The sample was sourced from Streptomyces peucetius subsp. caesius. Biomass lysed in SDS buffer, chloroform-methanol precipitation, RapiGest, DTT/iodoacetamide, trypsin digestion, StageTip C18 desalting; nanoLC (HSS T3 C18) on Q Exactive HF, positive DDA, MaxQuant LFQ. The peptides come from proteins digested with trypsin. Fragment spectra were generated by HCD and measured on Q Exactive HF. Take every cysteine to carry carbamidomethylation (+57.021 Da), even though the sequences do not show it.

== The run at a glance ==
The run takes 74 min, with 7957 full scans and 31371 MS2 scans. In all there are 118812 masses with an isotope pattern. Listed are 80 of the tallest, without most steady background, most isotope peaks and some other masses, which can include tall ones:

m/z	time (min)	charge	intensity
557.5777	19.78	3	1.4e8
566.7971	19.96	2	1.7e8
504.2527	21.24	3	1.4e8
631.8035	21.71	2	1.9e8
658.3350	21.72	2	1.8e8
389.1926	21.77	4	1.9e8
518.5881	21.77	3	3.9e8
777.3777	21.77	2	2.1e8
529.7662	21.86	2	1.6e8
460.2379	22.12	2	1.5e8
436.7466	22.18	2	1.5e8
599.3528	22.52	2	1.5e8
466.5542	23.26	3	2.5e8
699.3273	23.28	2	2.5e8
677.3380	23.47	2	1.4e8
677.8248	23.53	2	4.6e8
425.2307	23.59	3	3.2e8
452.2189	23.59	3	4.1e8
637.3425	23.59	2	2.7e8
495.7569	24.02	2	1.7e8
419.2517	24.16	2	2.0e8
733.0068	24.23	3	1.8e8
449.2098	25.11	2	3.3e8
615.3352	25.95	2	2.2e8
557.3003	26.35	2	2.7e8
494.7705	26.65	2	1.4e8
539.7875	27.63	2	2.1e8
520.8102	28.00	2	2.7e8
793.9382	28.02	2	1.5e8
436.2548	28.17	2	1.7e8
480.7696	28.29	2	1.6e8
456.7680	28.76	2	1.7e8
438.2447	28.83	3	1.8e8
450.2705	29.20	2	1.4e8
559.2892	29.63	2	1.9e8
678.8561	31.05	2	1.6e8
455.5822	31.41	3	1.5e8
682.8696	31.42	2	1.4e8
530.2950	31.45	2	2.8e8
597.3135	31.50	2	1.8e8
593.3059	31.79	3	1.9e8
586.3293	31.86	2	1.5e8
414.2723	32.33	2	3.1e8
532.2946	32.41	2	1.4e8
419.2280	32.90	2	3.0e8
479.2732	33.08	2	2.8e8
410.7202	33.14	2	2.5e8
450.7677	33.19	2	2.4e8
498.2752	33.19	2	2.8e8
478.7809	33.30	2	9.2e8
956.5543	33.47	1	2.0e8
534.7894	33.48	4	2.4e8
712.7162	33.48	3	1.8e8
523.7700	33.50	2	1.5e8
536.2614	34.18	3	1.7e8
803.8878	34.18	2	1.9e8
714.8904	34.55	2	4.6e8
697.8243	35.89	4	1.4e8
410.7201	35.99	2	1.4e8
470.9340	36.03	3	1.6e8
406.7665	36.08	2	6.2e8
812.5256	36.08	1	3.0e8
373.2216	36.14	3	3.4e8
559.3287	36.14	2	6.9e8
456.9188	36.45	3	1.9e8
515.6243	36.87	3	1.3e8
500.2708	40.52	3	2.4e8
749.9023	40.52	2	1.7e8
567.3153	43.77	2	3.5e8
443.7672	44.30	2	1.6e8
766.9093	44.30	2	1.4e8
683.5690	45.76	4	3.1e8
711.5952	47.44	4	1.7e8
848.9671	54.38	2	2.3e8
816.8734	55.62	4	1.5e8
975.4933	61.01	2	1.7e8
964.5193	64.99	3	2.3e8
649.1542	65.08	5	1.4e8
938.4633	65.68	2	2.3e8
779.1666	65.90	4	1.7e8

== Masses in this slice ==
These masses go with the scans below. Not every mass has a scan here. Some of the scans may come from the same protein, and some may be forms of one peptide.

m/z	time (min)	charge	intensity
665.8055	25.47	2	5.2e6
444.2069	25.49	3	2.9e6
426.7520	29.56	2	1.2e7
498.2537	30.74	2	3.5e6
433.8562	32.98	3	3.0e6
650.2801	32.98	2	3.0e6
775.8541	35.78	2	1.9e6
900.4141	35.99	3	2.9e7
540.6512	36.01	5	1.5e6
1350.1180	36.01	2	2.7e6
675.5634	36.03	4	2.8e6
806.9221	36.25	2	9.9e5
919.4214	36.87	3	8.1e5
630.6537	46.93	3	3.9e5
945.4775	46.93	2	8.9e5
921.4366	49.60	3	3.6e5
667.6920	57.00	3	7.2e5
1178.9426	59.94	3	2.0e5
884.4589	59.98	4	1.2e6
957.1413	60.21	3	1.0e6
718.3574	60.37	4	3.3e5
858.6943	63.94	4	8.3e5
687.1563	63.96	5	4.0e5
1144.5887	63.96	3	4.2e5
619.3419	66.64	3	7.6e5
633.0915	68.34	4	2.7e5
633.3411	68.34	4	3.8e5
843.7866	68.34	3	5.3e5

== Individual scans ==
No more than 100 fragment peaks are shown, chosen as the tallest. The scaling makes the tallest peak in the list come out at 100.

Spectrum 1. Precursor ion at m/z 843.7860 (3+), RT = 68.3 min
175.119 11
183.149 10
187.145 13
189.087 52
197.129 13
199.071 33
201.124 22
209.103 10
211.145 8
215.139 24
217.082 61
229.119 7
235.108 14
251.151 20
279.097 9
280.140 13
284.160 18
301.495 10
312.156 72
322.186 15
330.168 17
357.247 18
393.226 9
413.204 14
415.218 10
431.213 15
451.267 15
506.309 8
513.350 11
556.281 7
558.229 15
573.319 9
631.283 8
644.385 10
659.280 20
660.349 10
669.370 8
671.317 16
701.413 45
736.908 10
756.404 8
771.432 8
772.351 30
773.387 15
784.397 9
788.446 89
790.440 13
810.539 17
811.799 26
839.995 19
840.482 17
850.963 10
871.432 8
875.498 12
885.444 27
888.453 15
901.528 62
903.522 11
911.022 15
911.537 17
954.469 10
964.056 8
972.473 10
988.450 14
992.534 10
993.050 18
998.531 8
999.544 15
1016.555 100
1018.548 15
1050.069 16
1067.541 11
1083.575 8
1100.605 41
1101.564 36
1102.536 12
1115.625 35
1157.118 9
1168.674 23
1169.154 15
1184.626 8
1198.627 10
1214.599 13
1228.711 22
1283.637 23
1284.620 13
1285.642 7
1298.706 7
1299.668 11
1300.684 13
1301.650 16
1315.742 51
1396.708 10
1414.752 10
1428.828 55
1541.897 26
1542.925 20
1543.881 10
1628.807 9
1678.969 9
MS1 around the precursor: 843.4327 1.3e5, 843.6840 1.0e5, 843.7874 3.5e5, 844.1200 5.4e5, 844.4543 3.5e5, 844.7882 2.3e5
Top candidate: DTLTDYAAHLLSLVDLSGMRPLK (99%)
Peak annotations:
ion	m/z
int(PL-CO)	183.15
int(TL-CO)	187.15
a2	189.09
int(TL-H2O)	197.13
b2-H2O	199.07
int(LS)	201.12
int(AH)	209.10
int(PL)	211.15
int(TL)	215.14
b2	217.08
int(DL)	229.12
int(YA)	235.11
int(HL)	251.15
int(DY)	279.10
int(AAH)	280.14
b3-H2O	312.16
int(AHL)	322.19
b3	330.17
y3	357.25
int(AAHL)	393.23
b4-H2O	413.20
int(SLVD)	415.22
b4	431.21
y8(2+)	451.27
y4	513.35
y5	644.39
y6	701.41
y7-NH3	771.43
y7	788.45
y15(2+)	840.00
y16(2+)	875.50
y8	901.53
y17(2+)	911.02
b9	988.45
y9-H2O	998.53
y9-NH3	999.54
y9	1016.56
y19(2+)	1050.07
y20(2+)	1100.61
y10	1115.63
y21(2+)	1157.12
b11	1214.60
y11	1228.71
b12-H2O	1283.64
y12-NH3	1298.71
b12	1301.65
y12	1315.74
b13-H2O	1396.71
y13	1428.83
y14	1541.90
b15	1628.81
y15	1678.97

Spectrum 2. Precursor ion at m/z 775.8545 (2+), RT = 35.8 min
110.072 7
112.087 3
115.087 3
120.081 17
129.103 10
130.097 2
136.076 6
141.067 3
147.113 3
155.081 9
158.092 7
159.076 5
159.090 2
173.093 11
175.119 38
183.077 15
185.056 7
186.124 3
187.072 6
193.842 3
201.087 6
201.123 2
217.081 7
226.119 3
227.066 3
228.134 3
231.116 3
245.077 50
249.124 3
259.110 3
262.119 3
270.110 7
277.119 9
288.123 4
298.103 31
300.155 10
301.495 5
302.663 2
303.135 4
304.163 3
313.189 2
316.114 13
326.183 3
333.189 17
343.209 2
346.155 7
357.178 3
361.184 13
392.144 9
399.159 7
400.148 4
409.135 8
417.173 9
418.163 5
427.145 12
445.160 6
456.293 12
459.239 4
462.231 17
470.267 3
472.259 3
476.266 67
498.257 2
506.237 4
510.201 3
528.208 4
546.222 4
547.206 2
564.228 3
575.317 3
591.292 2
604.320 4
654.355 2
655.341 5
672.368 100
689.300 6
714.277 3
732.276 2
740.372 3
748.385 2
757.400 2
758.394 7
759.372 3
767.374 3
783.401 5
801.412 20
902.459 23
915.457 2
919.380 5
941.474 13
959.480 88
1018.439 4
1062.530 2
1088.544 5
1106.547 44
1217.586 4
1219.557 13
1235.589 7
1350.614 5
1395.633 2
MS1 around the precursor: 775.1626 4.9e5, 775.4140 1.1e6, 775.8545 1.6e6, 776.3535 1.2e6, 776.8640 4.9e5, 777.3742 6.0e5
Top candidate: EADEFGTEPITGER (99%)
Peak annotations:
ion	m/z
Imm-R-NH3	112.09
Imm-F	120.08
int(GT-H2O)	141.07
y1-NH3	158.09
int(GT)	159.08
a2	173.09
y1	175.12
b2-H2O	183.08
int(AD)	187.07
b2	201.09
int(DE-CO)	217.08
int(DE-H2O)	227.07
int(DE)	245.08
int(EF-CO)	249.12
int(EF-H2O)	259.11
int(EF)	277.12
a3	288.12
b3-H2O	298.10
y2	304.16
b3	316.11
y3	361.18
int(DEF)	392.14
b4-H2O	427.15
b4	445.16
y4	462.23
int(PITGE)	498.26
y5	575.32
y6-H2O	654.36
y6-NH3	655.34
y6	672.37
b7-H2O	732.28
y7-H2O	783.40
y7	801.41
y8	902.46
y9-H2O	941.47
y9	959.48
y10-H2O	1088.54
y10	1106.55
y11-H2O	1217.59
y11	1235.59
y12	1350.61

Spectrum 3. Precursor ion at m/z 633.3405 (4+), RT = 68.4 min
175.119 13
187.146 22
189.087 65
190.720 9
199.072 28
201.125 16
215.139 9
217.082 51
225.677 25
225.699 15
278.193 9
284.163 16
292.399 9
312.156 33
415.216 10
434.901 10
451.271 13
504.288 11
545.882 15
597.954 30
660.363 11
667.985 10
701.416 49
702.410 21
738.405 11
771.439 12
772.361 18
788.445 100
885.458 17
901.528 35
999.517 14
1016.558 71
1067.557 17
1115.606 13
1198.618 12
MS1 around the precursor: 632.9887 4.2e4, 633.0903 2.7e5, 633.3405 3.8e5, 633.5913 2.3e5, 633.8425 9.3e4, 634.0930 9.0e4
Top candidate: DTLTDYAAHLLSLVDLSGMRPLK via the M+1 peak (90%)
Peak annotations:
ion	m/z
int(TL-CO)	187.15
a2	189.09
b2-H2O	199.07
int(LS)	201.13
int(TL)	215.14
b2	217.08
b3-H2O	312.16
int(SLVD)	415.22
y8(2+)	451.27
y6	701.42
y7	788.45
y8	901.53
y9-NH3	999.52
y9	1016.56

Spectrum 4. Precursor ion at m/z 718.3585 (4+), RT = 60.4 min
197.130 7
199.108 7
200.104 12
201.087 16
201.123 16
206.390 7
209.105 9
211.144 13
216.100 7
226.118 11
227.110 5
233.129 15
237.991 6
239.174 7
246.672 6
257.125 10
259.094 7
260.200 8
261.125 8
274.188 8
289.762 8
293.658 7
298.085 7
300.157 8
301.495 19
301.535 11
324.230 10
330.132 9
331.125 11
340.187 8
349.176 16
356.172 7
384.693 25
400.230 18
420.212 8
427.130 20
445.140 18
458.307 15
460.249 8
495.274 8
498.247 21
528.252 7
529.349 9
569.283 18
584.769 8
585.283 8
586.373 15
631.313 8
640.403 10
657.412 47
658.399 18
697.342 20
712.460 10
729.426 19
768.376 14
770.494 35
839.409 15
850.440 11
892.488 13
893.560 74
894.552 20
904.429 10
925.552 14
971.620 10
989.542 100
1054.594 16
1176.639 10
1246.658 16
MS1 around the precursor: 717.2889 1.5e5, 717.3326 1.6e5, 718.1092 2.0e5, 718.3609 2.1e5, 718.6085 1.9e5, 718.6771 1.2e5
Top candidate: HAFAAAQAAEEAAAQGQAWPYAEAVLAR via the M+1 peak (98%)
Peak annotations:
ion	m/z
b2	209.11
int(AQG)	257.13
int(EAV)	300.16
int(AEE)	330.13
b7(2+)	349.18
b3	356.17
b8(2+)	384.69
b9(2+)	420.21
y4	458.31
y9(2+)	495.27
b5	498.25
y5	529.35
b6	569.28
b12(2+)	584.77
int(PYAEAV)	631.31
b7	697.34
y7	729.43
b8	768.38
b9	839.41
y8	892.49
y9	989.54
y11	1246.66

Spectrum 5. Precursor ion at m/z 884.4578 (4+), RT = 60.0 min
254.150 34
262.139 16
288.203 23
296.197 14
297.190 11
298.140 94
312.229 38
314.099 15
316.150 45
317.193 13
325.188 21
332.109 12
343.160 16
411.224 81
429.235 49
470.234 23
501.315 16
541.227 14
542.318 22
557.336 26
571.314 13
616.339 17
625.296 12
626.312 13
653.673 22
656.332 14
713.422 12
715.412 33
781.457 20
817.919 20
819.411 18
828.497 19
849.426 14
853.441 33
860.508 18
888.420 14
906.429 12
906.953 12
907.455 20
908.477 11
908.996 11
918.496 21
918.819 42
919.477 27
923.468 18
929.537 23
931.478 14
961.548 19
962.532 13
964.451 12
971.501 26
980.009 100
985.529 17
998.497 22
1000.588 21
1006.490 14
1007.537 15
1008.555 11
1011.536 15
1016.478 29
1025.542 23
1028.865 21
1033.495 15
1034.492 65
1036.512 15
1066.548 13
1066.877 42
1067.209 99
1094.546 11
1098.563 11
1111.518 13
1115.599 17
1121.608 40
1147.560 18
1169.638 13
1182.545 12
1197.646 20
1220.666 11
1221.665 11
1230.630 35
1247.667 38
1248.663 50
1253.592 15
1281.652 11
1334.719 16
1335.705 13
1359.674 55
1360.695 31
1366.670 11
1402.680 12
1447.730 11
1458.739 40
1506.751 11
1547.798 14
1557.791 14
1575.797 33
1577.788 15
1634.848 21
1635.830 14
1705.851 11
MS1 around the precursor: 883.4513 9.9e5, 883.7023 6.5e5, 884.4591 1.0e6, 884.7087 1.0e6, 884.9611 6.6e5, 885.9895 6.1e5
Top candidate: DLSLLPTRN(deam)SVYSQPGVAGNENVNFFRPVVDK via the M+1 peak (90%)
Peak annotations:
ion	m/z
int(PGV)	254.15
y2	262.14
int(PVV)	296.20
b3-H2O	298.14
b3	316.15
int(PGVA)	325.19
int(ENV)	343.16
b4-H2O	411.22
b4	429.24
int(PTRN(deam))	470.23
b5	542.32
y5	557.34
y18(3+)	653.67
int(PTRN(deam)SV)	656.33
y6	713.42
y14(2+)	817.92
y15(2+)	853.44
y7	860.51
y17(2+)	931.48
y18-NH3(2+)	971.50
y18(2+)	980.01
b9	1011.54
b10	1098.56
y9	1121.61
b11	1197.65
y10	1220.67
y10 isotope	1221.67
y11	1334.72
b12	1360.70
b26-NH3(2+)	1402.68
b13	1447.73
a14	1547.80
b14-H2O	1557.79
b14	1575.80
y13	1577.79
y14	1634.85
y15	1705.85

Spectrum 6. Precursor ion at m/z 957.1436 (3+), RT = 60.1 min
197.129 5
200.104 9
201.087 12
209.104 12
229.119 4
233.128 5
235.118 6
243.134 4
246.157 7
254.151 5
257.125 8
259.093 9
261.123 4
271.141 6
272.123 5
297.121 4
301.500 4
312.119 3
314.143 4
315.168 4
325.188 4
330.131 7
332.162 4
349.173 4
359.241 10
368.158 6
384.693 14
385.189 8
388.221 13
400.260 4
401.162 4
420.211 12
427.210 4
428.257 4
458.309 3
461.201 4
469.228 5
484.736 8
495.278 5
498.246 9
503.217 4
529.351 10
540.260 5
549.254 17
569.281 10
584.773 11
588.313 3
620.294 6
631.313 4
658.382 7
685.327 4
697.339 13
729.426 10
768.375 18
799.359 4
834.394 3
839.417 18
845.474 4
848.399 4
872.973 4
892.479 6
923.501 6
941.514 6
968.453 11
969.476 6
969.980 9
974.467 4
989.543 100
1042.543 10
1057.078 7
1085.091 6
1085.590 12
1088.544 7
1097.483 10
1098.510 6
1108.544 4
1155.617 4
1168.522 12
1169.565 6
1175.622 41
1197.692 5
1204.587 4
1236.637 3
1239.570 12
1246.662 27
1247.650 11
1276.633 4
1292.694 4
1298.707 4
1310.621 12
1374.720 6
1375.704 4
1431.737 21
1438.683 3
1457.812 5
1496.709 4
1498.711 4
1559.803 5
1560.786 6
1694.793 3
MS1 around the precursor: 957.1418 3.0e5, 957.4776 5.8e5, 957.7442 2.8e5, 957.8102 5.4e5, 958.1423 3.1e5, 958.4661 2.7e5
Top candidate: HAFAAAQAAEEAAAQGQAWPYAEAVLAR (99%)
Peak annotations:
ion	m/z
int(AQ)	200.10
int(AE)	201.09
b2	209.10
int(PY-CO)	233.13
y2	246.16
int(AQG)	257.13
int(EE)	259.09
int(PY)	261.12
int(AAQ)	271.14
int(AAE)	272.12
int(AEE-H2O)	312.12
int(AEE)	330.13
int(PYA)	332.16
b7(2+)	349.17
y3	359.24
b8(2+)	384.69
b9(2+)	420.21
b4	427.21
y4	458.31
int(PYAE)	461.20
b10(2+)	484.74
y9(2+)	495.28
b5	498.25
y5	529.35
b11(2+)	549.25
b6	569.28
b12(2+)	584.77
y10(2+)	588.31
b13(2+)	620.29
int(PYAEAV)	631.31
y6	658.38
b7	697.34
y7	729.43
b8	768.38
b9	839.42
y8	892.48
b10	968.45
y9	989.54
b11	1097.48
b12	1168.52
y10	1175.62
b13	1239.57
y11	1246.66
b14	1310.62
y12	1374.72
y13	1431.74
b15	1438.68
y14	1559.80
b18	1694.79

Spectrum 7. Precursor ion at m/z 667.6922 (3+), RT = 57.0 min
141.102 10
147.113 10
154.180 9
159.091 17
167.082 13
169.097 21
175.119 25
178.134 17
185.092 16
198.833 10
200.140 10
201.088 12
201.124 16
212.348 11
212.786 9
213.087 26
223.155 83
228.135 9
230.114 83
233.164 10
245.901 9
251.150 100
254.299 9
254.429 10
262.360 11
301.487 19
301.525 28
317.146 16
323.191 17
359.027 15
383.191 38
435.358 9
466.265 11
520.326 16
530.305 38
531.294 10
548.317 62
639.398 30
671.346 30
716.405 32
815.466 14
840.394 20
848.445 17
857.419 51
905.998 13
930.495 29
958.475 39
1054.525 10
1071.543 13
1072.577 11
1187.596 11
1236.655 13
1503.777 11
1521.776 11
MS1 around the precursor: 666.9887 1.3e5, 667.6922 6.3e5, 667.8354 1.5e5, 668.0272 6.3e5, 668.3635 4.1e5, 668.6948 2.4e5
Top candidate: HLPSLPAVDLTWRPTSPN (99%)
Protein: LON peptidase substrate-binding domain-containing protein (OGH68_08960, A0ABY6I437)
Peak annotations:
ion	m/z
int(PA-CO)	141.10
Imm-W	159.09
int(PS-H2O)	167.08
int(PA)	169.10
int(PS)	185.09
int(SL)	201.12
y2-NH3	213.09
a2	223.16
y2	230.11
b2	251.15
y3	317.15
b6(2+)	323.19
int(PAVD)	383.19
int(PSLPA)	466.27
a5	520.33
b5-H2O	530.31
b5	548.32
y6	671.35
b7	716.41
b8	815.47
y7-NH3	840.39
y7	857.42
b9	930.50
y8	958.48
y9-NH3	1054.53
y9	1071.54

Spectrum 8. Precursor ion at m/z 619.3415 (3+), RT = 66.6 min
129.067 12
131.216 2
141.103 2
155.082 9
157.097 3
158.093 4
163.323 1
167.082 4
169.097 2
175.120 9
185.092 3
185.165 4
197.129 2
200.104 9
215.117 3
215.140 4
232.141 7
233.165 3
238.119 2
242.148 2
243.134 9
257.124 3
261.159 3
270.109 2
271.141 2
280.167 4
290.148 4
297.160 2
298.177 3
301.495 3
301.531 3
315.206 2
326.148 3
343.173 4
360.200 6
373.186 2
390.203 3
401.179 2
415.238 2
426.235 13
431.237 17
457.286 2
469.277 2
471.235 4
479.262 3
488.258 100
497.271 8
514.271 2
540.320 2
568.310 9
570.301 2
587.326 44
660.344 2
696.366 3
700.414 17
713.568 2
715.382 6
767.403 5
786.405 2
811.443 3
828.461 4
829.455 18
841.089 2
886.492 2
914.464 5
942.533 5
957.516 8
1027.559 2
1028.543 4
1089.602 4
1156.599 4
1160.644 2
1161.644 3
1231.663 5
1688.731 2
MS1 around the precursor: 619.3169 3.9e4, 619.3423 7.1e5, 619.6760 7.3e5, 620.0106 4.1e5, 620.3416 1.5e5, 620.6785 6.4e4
Top candidate: GAAPSLQAAFLELVGAQGR (99%)
Peak annotations:
ion	m/z
b2	129.07
int(AP-CO)	141.10
int(VG)	157.10
y1-NH3	158.09
int(PS-H2O)	167.08
int(AP)	169.10
y1	175.12
int(PS)	185.09
b3	200.10
y2-NH3	215.12
int(LE-CO)	215.14
y2	232.14
int(FL-CO)	233.17
int(LQ)	242.15
int(LE)	243.13
int(GAQ)	257.12
int(FL)	261.16
int(QAA)	271.14
int(PSL-H2O)	280.17
int(AAF)	290.15
b4	297.16
int(PSL)	298.18
y3-NH3	343.17
y3	360.20
int(FLE)	390.20
y8(2+)	415.24
int(PSLQ)	426.24
y4	431.24
a6	469.28
y5-NH3	471.24
b6-H2O	479.26
y5	488.26
b6	497.27
int(PSLQAA)	568.31
y6-NH3	570.30
y6	587.33
b8	696.37
y7	700.41
b9	767.40
y8-H2O	811.44
y8	829.46
b10	914.46
y9	942.53
b11	1027.56
y10	1089.60
b12	1156.60
y11	1160.64
y12	1231.66

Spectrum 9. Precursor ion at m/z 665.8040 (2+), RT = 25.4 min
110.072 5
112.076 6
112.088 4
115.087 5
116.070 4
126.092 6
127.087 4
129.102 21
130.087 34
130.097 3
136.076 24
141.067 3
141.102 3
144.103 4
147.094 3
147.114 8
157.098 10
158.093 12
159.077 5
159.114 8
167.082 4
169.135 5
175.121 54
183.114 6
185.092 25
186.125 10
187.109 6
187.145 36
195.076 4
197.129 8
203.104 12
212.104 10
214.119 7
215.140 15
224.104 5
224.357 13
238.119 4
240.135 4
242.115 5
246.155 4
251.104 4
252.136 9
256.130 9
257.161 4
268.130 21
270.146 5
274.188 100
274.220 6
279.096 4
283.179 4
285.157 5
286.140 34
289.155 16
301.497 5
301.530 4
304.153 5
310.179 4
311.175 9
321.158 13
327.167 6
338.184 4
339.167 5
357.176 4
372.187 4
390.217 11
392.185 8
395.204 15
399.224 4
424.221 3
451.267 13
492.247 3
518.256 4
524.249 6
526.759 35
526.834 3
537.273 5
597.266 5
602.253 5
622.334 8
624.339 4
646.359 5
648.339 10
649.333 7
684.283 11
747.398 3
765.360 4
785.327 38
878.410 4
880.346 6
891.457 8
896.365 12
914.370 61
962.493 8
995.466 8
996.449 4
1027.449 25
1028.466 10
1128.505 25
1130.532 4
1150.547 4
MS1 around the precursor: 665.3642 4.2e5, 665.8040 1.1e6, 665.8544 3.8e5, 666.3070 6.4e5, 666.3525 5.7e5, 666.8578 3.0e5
Top candidate: TTTIETCEGYR (99%)
Peak annotations:
ion	m/z
Imm-R-NH3	112.09
Imm-Y	136.08
y1-NH3	158.09
y1	175.12
b2-H2O	185.09
b2	203.10
b3-H2O	286.14
b3	304.15
y2-NH3	321.16
y2	338.18
y3	395.20
b4-H2O	399.22
y4	524.25
y5	684.28
y6	785.33
y7-H2O	896.37
y7	914.37
y8	1027.45
y9	1128.51

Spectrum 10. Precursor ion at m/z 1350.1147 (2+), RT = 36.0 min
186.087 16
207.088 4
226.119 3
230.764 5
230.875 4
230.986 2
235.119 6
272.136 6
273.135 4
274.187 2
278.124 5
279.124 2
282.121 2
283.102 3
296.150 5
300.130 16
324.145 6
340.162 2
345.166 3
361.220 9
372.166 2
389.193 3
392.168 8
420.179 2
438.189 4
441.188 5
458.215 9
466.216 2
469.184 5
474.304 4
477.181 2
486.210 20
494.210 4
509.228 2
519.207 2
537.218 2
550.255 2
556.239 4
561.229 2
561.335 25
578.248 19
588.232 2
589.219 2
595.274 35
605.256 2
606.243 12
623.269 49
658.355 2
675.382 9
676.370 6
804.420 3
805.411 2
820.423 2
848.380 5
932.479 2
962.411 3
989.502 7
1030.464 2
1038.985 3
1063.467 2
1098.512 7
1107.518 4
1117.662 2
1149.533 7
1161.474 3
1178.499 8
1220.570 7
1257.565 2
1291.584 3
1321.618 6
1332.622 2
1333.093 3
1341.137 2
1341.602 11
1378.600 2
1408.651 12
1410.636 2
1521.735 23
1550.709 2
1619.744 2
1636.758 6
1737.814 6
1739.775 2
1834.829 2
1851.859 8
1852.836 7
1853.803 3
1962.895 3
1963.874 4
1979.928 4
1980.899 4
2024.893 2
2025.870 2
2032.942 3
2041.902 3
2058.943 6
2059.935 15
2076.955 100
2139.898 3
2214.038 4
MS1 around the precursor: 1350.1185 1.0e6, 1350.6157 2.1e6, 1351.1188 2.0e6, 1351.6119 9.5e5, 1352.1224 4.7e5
Top candidate: NANWHPQNTDLSTACGQENSISVR (99%)
Peak annotations:
ion	m/z
b2	186.09
int(PQ)	226.12
int(HP)	235.12
a3	272.14
y2	274.19
b3-H2O	282.12
b3-NH3	283.10
int(WH-CO)	296.15
b3	300.13
int(WH)	324.15
int(PQN)	340.16
y3	361.22
int(ANW)	372.17
int(NWH)	438.19
a4	458.22
b4-NH3	469.18
y4	474.30
b4	486.21
int(ANWH)	509.23
int(PQNTD)	556.24
y5	561.34
a5	595.27
b5-H2O	605.26
b5-NH3	606.24
b5	623.27
y6-NH3	658.36
y6	675.38
y7	804.42
b7	848.38
y8	932.48
y9	989.50
y19-NH3(2+)	1030.46
y19(2+)	1038.99
b9	1063.47
y20-H2O(2+)	1098.51
y20(2+)	1107.52
y10	1149.53
b10-NH3	1161.47
b10	1178.50
y11	1220.57
y22(2+)	1257.57
b11	1291.58
y12	1321.62
parent-NH3(2+)	1341.60
y13	1408.65
y14	1521.74
b14	1550.71
y15-NH3	1619.74
y15	1636.76
y16	1737.81
y17-NH3	1834.83
y17	1851.86
y18-NH3	1962.90
y18	1979.93
y19-H2O	2058.94
y19-NH3	2059.94
y19	2076.96
y20	2214.04

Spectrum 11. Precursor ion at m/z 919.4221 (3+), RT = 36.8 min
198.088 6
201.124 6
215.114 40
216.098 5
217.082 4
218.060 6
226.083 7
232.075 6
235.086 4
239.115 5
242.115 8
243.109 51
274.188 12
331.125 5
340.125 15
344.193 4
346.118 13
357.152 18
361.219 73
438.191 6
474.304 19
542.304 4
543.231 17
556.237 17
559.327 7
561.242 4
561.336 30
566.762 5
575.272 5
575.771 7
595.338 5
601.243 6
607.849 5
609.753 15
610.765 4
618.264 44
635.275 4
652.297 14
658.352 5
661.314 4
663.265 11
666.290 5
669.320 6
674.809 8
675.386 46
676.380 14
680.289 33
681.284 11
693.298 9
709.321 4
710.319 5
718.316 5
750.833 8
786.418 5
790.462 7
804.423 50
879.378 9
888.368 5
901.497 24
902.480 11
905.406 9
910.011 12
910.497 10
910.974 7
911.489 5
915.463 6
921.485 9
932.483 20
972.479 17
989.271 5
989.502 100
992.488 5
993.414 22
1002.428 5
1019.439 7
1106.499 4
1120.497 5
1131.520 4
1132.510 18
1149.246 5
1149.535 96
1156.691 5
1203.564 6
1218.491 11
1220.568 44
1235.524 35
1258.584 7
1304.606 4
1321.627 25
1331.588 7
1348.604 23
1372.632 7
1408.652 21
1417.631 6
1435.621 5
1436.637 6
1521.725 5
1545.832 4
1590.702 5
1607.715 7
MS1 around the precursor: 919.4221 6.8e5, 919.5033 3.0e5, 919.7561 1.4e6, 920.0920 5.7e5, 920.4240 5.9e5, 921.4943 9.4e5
Top candidate: no confident match

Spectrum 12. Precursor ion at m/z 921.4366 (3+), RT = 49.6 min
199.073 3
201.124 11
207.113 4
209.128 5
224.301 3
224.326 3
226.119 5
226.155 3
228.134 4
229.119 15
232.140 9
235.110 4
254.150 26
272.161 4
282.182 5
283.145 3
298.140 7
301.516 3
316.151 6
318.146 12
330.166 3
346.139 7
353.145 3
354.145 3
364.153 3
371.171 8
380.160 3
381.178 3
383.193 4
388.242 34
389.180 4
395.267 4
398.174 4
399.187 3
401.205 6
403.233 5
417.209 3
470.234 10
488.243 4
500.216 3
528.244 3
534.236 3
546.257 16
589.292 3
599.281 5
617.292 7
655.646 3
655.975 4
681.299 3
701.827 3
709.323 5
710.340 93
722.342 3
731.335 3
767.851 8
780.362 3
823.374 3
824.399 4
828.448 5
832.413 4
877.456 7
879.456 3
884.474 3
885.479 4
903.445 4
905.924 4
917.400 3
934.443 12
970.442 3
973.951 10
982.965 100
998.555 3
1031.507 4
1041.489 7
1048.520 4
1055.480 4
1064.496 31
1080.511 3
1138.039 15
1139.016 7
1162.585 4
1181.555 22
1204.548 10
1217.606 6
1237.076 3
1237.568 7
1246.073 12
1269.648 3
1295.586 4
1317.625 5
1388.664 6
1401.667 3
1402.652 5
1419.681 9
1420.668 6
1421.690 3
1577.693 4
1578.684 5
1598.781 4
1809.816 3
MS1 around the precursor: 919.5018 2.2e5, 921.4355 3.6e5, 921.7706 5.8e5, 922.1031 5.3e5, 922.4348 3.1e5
Top candidate: ATVESFYPGYLDGQGEQAGAFADRGR (99%)
Peak annotations:
ion	m/z
int(TV)	201.12
int(SF-CO)	207.11
int(VE)	229.12
y2	232.14
int(SF)	235.11
b3-H2O	254.15
b3	272.16
int(VES-H2O)	298.14
int(VES)	316.15
int(YPG)	318.15
int(TVE)	330.17
int(ESF-H2O)	346.14
int(ESF)	364.15
int(SFY-H2O)	380.16
b4-H2O	383.19
y3	388.24
int(SFY)	398.17
b4	401.21
b5	488.24
int(PGYLD)	546.26
y11(2+)	589.29
b6-H2O	617.29
y14-NH3(2+)	701.83
y14(2+)	710.34
y15(2+)	767.85
b7-H2O	780.36
y16(2+)	824.40
y8-NH3	832.41
y9-NH3	903.45
y17(2+)	905.92
y18(2+)	934.44
y19-H2O(2+)	973.95
y19(2+)	982.97
y10-NH3	1031.51
y10	1048.52
y20-H2O(2+)	1055.48
y20(2+)	1064.50
y21(2+)	1138.04
y22(2+)	1181.56
y23-H2O(2+)	1237.08
y23-NH3(2+)	1237.57
y23(2+)	1246.07
y24(2+)	1295.59
y14-H2O	1401.67
y14-NH3	1402.65
y14	1419.68

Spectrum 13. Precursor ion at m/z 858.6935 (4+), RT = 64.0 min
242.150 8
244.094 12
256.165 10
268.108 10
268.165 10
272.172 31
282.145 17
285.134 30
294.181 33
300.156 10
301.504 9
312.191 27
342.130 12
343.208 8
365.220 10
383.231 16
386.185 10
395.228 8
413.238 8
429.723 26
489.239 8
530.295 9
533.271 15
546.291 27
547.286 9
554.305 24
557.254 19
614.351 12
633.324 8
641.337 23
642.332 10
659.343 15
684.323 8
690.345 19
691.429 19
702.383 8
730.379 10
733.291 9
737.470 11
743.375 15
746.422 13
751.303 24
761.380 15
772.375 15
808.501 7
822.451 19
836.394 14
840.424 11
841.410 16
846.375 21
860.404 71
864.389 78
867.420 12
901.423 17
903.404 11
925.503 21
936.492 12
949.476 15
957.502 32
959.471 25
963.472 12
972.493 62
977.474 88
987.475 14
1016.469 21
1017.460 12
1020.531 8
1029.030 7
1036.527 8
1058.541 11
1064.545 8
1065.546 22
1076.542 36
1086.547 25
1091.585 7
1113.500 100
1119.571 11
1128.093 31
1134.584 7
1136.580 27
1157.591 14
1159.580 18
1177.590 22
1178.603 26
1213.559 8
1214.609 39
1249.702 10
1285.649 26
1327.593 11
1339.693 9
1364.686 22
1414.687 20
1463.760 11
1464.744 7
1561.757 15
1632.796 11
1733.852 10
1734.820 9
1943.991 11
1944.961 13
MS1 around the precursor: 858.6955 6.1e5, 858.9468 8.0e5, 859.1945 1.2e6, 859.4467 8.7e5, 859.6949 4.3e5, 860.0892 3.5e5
Top candidate: FHTSYDLLVTPTLPITAFEAGAEVPAGSPHHR (99%)
Peak annotations:
ion	m/z
int(VPA)	268.17
int(TPT-H2O)	282.15
b2	285.13
int(PTL-H2O)	294.18
int(TPT)	300.16
int(PTL)	312.19
int(PITA)	383.23
b3	386.19
int(TPTL)	413.24
y8(2+)	429.72
b8(2+)	489.24
y4	546.29
y5	633.32
int(PITAFE)	659.34
y6	690.35
b6-H2O	733.29
y7-H2O	743.38
b6	751.30
y7	761.38
y15-H2O(2+)	772.38
a7	836.39
y8-H2O	840.42
y8-NH3	841.41
b7-H2O	846.38
b7	864.39
y17(2+)	867.42
a8	949.48
y9	957.50
b8-H2O	959.47
y19-H2O(2+)	963.47
y19(2+)	972.49
b8	977.47
y20-NH3(2+)	1020.53
y20(2+)	1029.03
b9-H2O	1058.54
b9	1076.54
y10	1086.55
y22-NH3(2+)	1119.57
y22(2+)	1128.09
y11	1157.59
b10-H2O	1159.58
b10	1177.59
y23(2+)	1178.60
y12	1214.61
y13	1285.65
y14	1414.69
y15	1561.76
y16	1632.80
y17	1733.85
y19	1943.99
Further peaks fit a co-eluting peptide: LHILDVMNEAIDVPDEMSPNAPR (3+, m/z 859.42): y2 272.17, y3 343.21, y5 554.31, y6 641.34, b7 822.45, y8 901.42, b9 1065.55, y10 1113.50, b10 1136.58, y12 1327.59, b12 1364.69, b13 1463.76

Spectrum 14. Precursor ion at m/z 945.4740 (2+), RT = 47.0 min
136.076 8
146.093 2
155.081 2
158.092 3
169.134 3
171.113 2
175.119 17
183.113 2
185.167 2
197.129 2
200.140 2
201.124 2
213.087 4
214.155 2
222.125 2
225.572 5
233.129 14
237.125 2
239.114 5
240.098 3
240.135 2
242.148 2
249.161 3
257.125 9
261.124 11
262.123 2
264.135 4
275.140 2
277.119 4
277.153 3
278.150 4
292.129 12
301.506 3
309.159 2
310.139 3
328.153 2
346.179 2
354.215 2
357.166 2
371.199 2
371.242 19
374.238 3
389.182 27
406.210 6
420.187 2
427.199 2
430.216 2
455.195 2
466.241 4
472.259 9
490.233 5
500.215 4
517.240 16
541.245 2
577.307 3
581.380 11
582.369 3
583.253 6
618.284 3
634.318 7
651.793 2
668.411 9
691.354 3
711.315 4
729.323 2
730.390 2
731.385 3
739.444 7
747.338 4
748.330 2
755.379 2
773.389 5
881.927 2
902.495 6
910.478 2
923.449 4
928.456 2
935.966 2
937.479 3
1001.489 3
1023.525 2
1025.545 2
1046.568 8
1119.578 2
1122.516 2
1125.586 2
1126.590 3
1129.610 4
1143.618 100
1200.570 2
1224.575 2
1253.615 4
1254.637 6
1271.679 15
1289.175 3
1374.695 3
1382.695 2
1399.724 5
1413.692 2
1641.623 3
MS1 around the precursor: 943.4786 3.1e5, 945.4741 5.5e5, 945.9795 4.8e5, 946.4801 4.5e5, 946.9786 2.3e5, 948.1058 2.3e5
Top candidate: (ac)-STPYQQPGSYASPIPVR (99%)
Peak annotations:
ion	m/z
Imm-Y	136.08
int(PG)	155.08
y1-NH3	158.09
int(PV-CO)	169.13
y1	175.12
int(PV)	197.13
b2-H2O	213.09
int(PY-CO)	233.13
int(QQ)	257.13
int(PY)	261.12
int(YQ-CO)	264.14
int(YQ)	292.13
b3-H2O	310.14
b3	328.15
y3-NH3	354.22
y3	371.24
int(PYQ)	389.18
int(YQQ)	420.19
int(TPYQ)	490.23
int(PYQQ)	517.24
y5	581.38
y6	668.41
b6-H2O	729.32
y7	739.44
b6	747.34
y14-NH3(2+)	773.39
y10	1046.57
y11-NH3	1126.59
y11	1143.62
y12-NH3	1254.64
y12	1271.68
y13-NH3	1382.70
y13	1399.72

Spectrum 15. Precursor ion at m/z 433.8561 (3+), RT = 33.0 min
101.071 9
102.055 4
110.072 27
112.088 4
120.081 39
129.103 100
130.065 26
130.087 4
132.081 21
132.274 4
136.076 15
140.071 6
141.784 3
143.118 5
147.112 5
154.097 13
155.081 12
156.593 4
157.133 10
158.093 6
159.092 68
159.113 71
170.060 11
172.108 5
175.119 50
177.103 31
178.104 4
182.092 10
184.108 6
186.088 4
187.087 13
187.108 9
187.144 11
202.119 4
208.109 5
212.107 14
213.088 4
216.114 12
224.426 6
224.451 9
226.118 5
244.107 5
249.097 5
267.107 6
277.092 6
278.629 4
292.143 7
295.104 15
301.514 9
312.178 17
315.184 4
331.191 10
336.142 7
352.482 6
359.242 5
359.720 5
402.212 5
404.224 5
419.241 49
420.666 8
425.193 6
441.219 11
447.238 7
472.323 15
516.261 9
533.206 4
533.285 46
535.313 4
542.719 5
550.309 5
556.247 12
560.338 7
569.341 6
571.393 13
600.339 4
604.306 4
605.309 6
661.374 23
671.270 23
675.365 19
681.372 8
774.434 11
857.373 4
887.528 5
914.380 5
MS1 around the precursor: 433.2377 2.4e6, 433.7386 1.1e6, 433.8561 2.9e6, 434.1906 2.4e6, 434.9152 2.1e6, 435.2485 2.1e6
Top candidate: QAWGWDDEHR (99%)
Peak annotations:
ion	m/z
a1	101.07
Imm-E	102.06
Imm-H	110.07
Imm-R-NH3	112.09
y2(2+)	156.59
y1-NH3	158.09
Imm-W	159.09
a2	172.11
y1	175.12
b2-H2O	182.09
y3-H2O(2+)	212.11
y4(2+)	278.63
y2	312.18
y5(2+)	336.14
y6-NH3(2+)	420.67
b4-H2O	425.19
y3	441.22
y4	556.25
y5	671.27
y7	914.38

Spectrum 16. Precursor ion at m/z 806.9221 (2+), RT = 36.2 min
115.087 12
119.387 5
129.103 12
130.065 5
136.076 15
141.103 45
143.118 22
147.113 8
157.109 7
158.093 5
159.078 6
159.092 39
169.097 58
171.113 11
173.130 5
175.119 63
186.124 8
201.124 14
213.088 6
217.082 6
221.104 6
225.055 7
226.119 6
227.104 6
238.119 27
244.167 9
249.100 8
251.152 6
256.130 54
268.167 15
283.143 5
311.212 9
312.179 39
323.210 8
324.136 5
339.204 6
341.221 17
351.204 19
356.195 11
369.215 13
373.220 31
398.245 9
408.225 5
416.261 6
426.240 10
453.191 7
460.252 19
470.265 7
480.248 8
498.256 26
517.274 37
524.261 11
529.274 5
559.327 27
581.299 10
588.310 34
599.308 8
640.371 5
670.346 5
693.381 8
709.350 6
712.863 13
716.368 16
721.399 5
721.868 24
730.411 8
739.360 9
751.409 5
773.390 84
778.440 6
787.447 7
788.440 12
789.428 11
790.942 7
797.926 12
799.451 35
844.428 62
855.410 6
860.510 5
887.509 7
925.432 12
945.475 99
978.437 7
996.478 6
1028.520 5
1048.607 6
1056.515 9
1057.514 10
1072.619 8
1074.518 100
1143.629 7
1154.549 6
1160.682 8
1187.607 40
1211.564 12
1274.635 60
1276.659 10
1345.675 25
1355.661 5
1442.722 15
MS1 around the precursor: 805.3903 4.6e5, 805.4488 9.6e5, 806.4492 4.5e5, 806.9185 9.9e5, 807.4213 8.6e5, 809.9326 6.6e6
Top candidate: GLPASLETAGQAGSPTR (99%)
Peak annotations:
ion	m/z
int(PA-CO)	141.10
a2	143.12
y1-H2O	157.11
y1-NH3	158.09
int(AS)	159.08
int(PA)	169.10
b2	171.11
int(SL-CO)	173.13
y1	175.12
int(SL)	201.12
int(PAS-H2O)	238.12
int(PAS)	256.13
b3	268.17
b4	339.20
y3-NH3	356.20
int(LPAS)	369.22
y3	373.22
b5-H2O	408.23
b5	426.24
y4	460.25
int(PASLE)	498.26
y5	517.27
y6	588.31
int(PASLET)	599.31
y15-H2O(2+)	712.86
y7	716.37
y15(2+)	721.87
y8	773.39
y9	844.43
y10	945.48
y11-H2O	1056.52
y11-H2O isotope	1057.51
y11	1074.52
y12	1187.61
y13	1274.64
y14	1345.68
y15	1442.72

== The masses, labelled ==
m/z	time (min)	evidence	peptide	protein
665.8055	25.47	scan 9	TTTIETCEGYR	-
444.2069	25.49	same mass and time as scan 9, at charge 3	TTTIETCEGYR	-
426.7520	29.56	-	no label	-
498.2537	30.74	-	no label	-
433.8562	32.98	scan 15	QAWGWDDEHR	-
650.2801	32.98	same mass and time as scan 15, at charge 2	QAWGWDDEHR	-
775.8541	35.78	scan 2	EADEFGTEPITGER	-
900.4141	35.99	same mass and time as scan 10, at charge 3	NANWHPQNTDLSTACGQENSISVR	-
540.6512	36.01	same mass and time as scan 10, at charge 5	NANWHPQNTDLSTACGQENSISVR	-
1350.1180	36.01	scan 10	NANWHPQNTDLSTACGQENSISVR	-
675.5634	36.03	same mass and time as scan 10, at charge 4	NANWHPQNTDLSTACGQENSISVR	-
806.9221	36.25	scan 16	GLPASLETAGQAGSPTR	-
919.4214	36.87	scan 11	no label	-
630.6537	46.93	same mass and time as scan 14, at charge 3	(ac)-STPYQQPGSYASPIPVR	-
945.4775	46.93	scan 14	(ac)-STPYQQPGSYASPIPVR	-
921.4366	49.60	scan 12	ATVESFYPGYLDGQGEQAGAFADRGR	-
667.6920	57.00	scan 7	HLPSLPAVDLTWRPTSPN	LON peptidase substrate-binding domain-containing protein (A0ABY6I437)
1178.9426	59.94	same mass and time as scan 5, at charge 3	DLSLLPTRN(deam)SVYSQPGVAGNENVNFFRPVVDK via the M+1 peak	-
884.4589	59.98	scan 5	DLSLLPTRN(deam)SVYSQPGVAGNENVNFFRPVVDK via the M+1 peak	-
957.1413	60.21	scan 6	HAFAAAQAAEEAAAQGQAWPYAEAVLAR	-
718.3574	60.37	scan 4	HAFAAAQAAEEAAAQGQAWPYAEAVLAR via the M+1 peak	-
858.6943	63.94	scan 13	FHTSYDLLVTPTLPITAFEAGAEVPAGSPHHR	-
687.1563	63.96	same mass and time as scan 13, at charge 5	FHTSYDLLVTPTLPITAFEAGAEVPAGSPHHR	-
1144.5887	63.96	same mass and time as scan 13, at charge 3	FHTSYDLLVTPTLPITAFEAGAEVPAGSPHHR	-
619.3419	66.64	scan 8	GAAPSLQAAFLELVGAQGR	-
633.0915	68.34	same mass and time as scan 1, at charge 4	DTLTDYAAHLLSLVDLSGMRPLK	-
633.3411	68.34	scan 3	DTLTDYAAHLLSLVDLSGMRPLK via the M+1 peak	-
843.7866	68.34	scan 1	DTLTDYAAHLLSLVDLSGMRPLK	-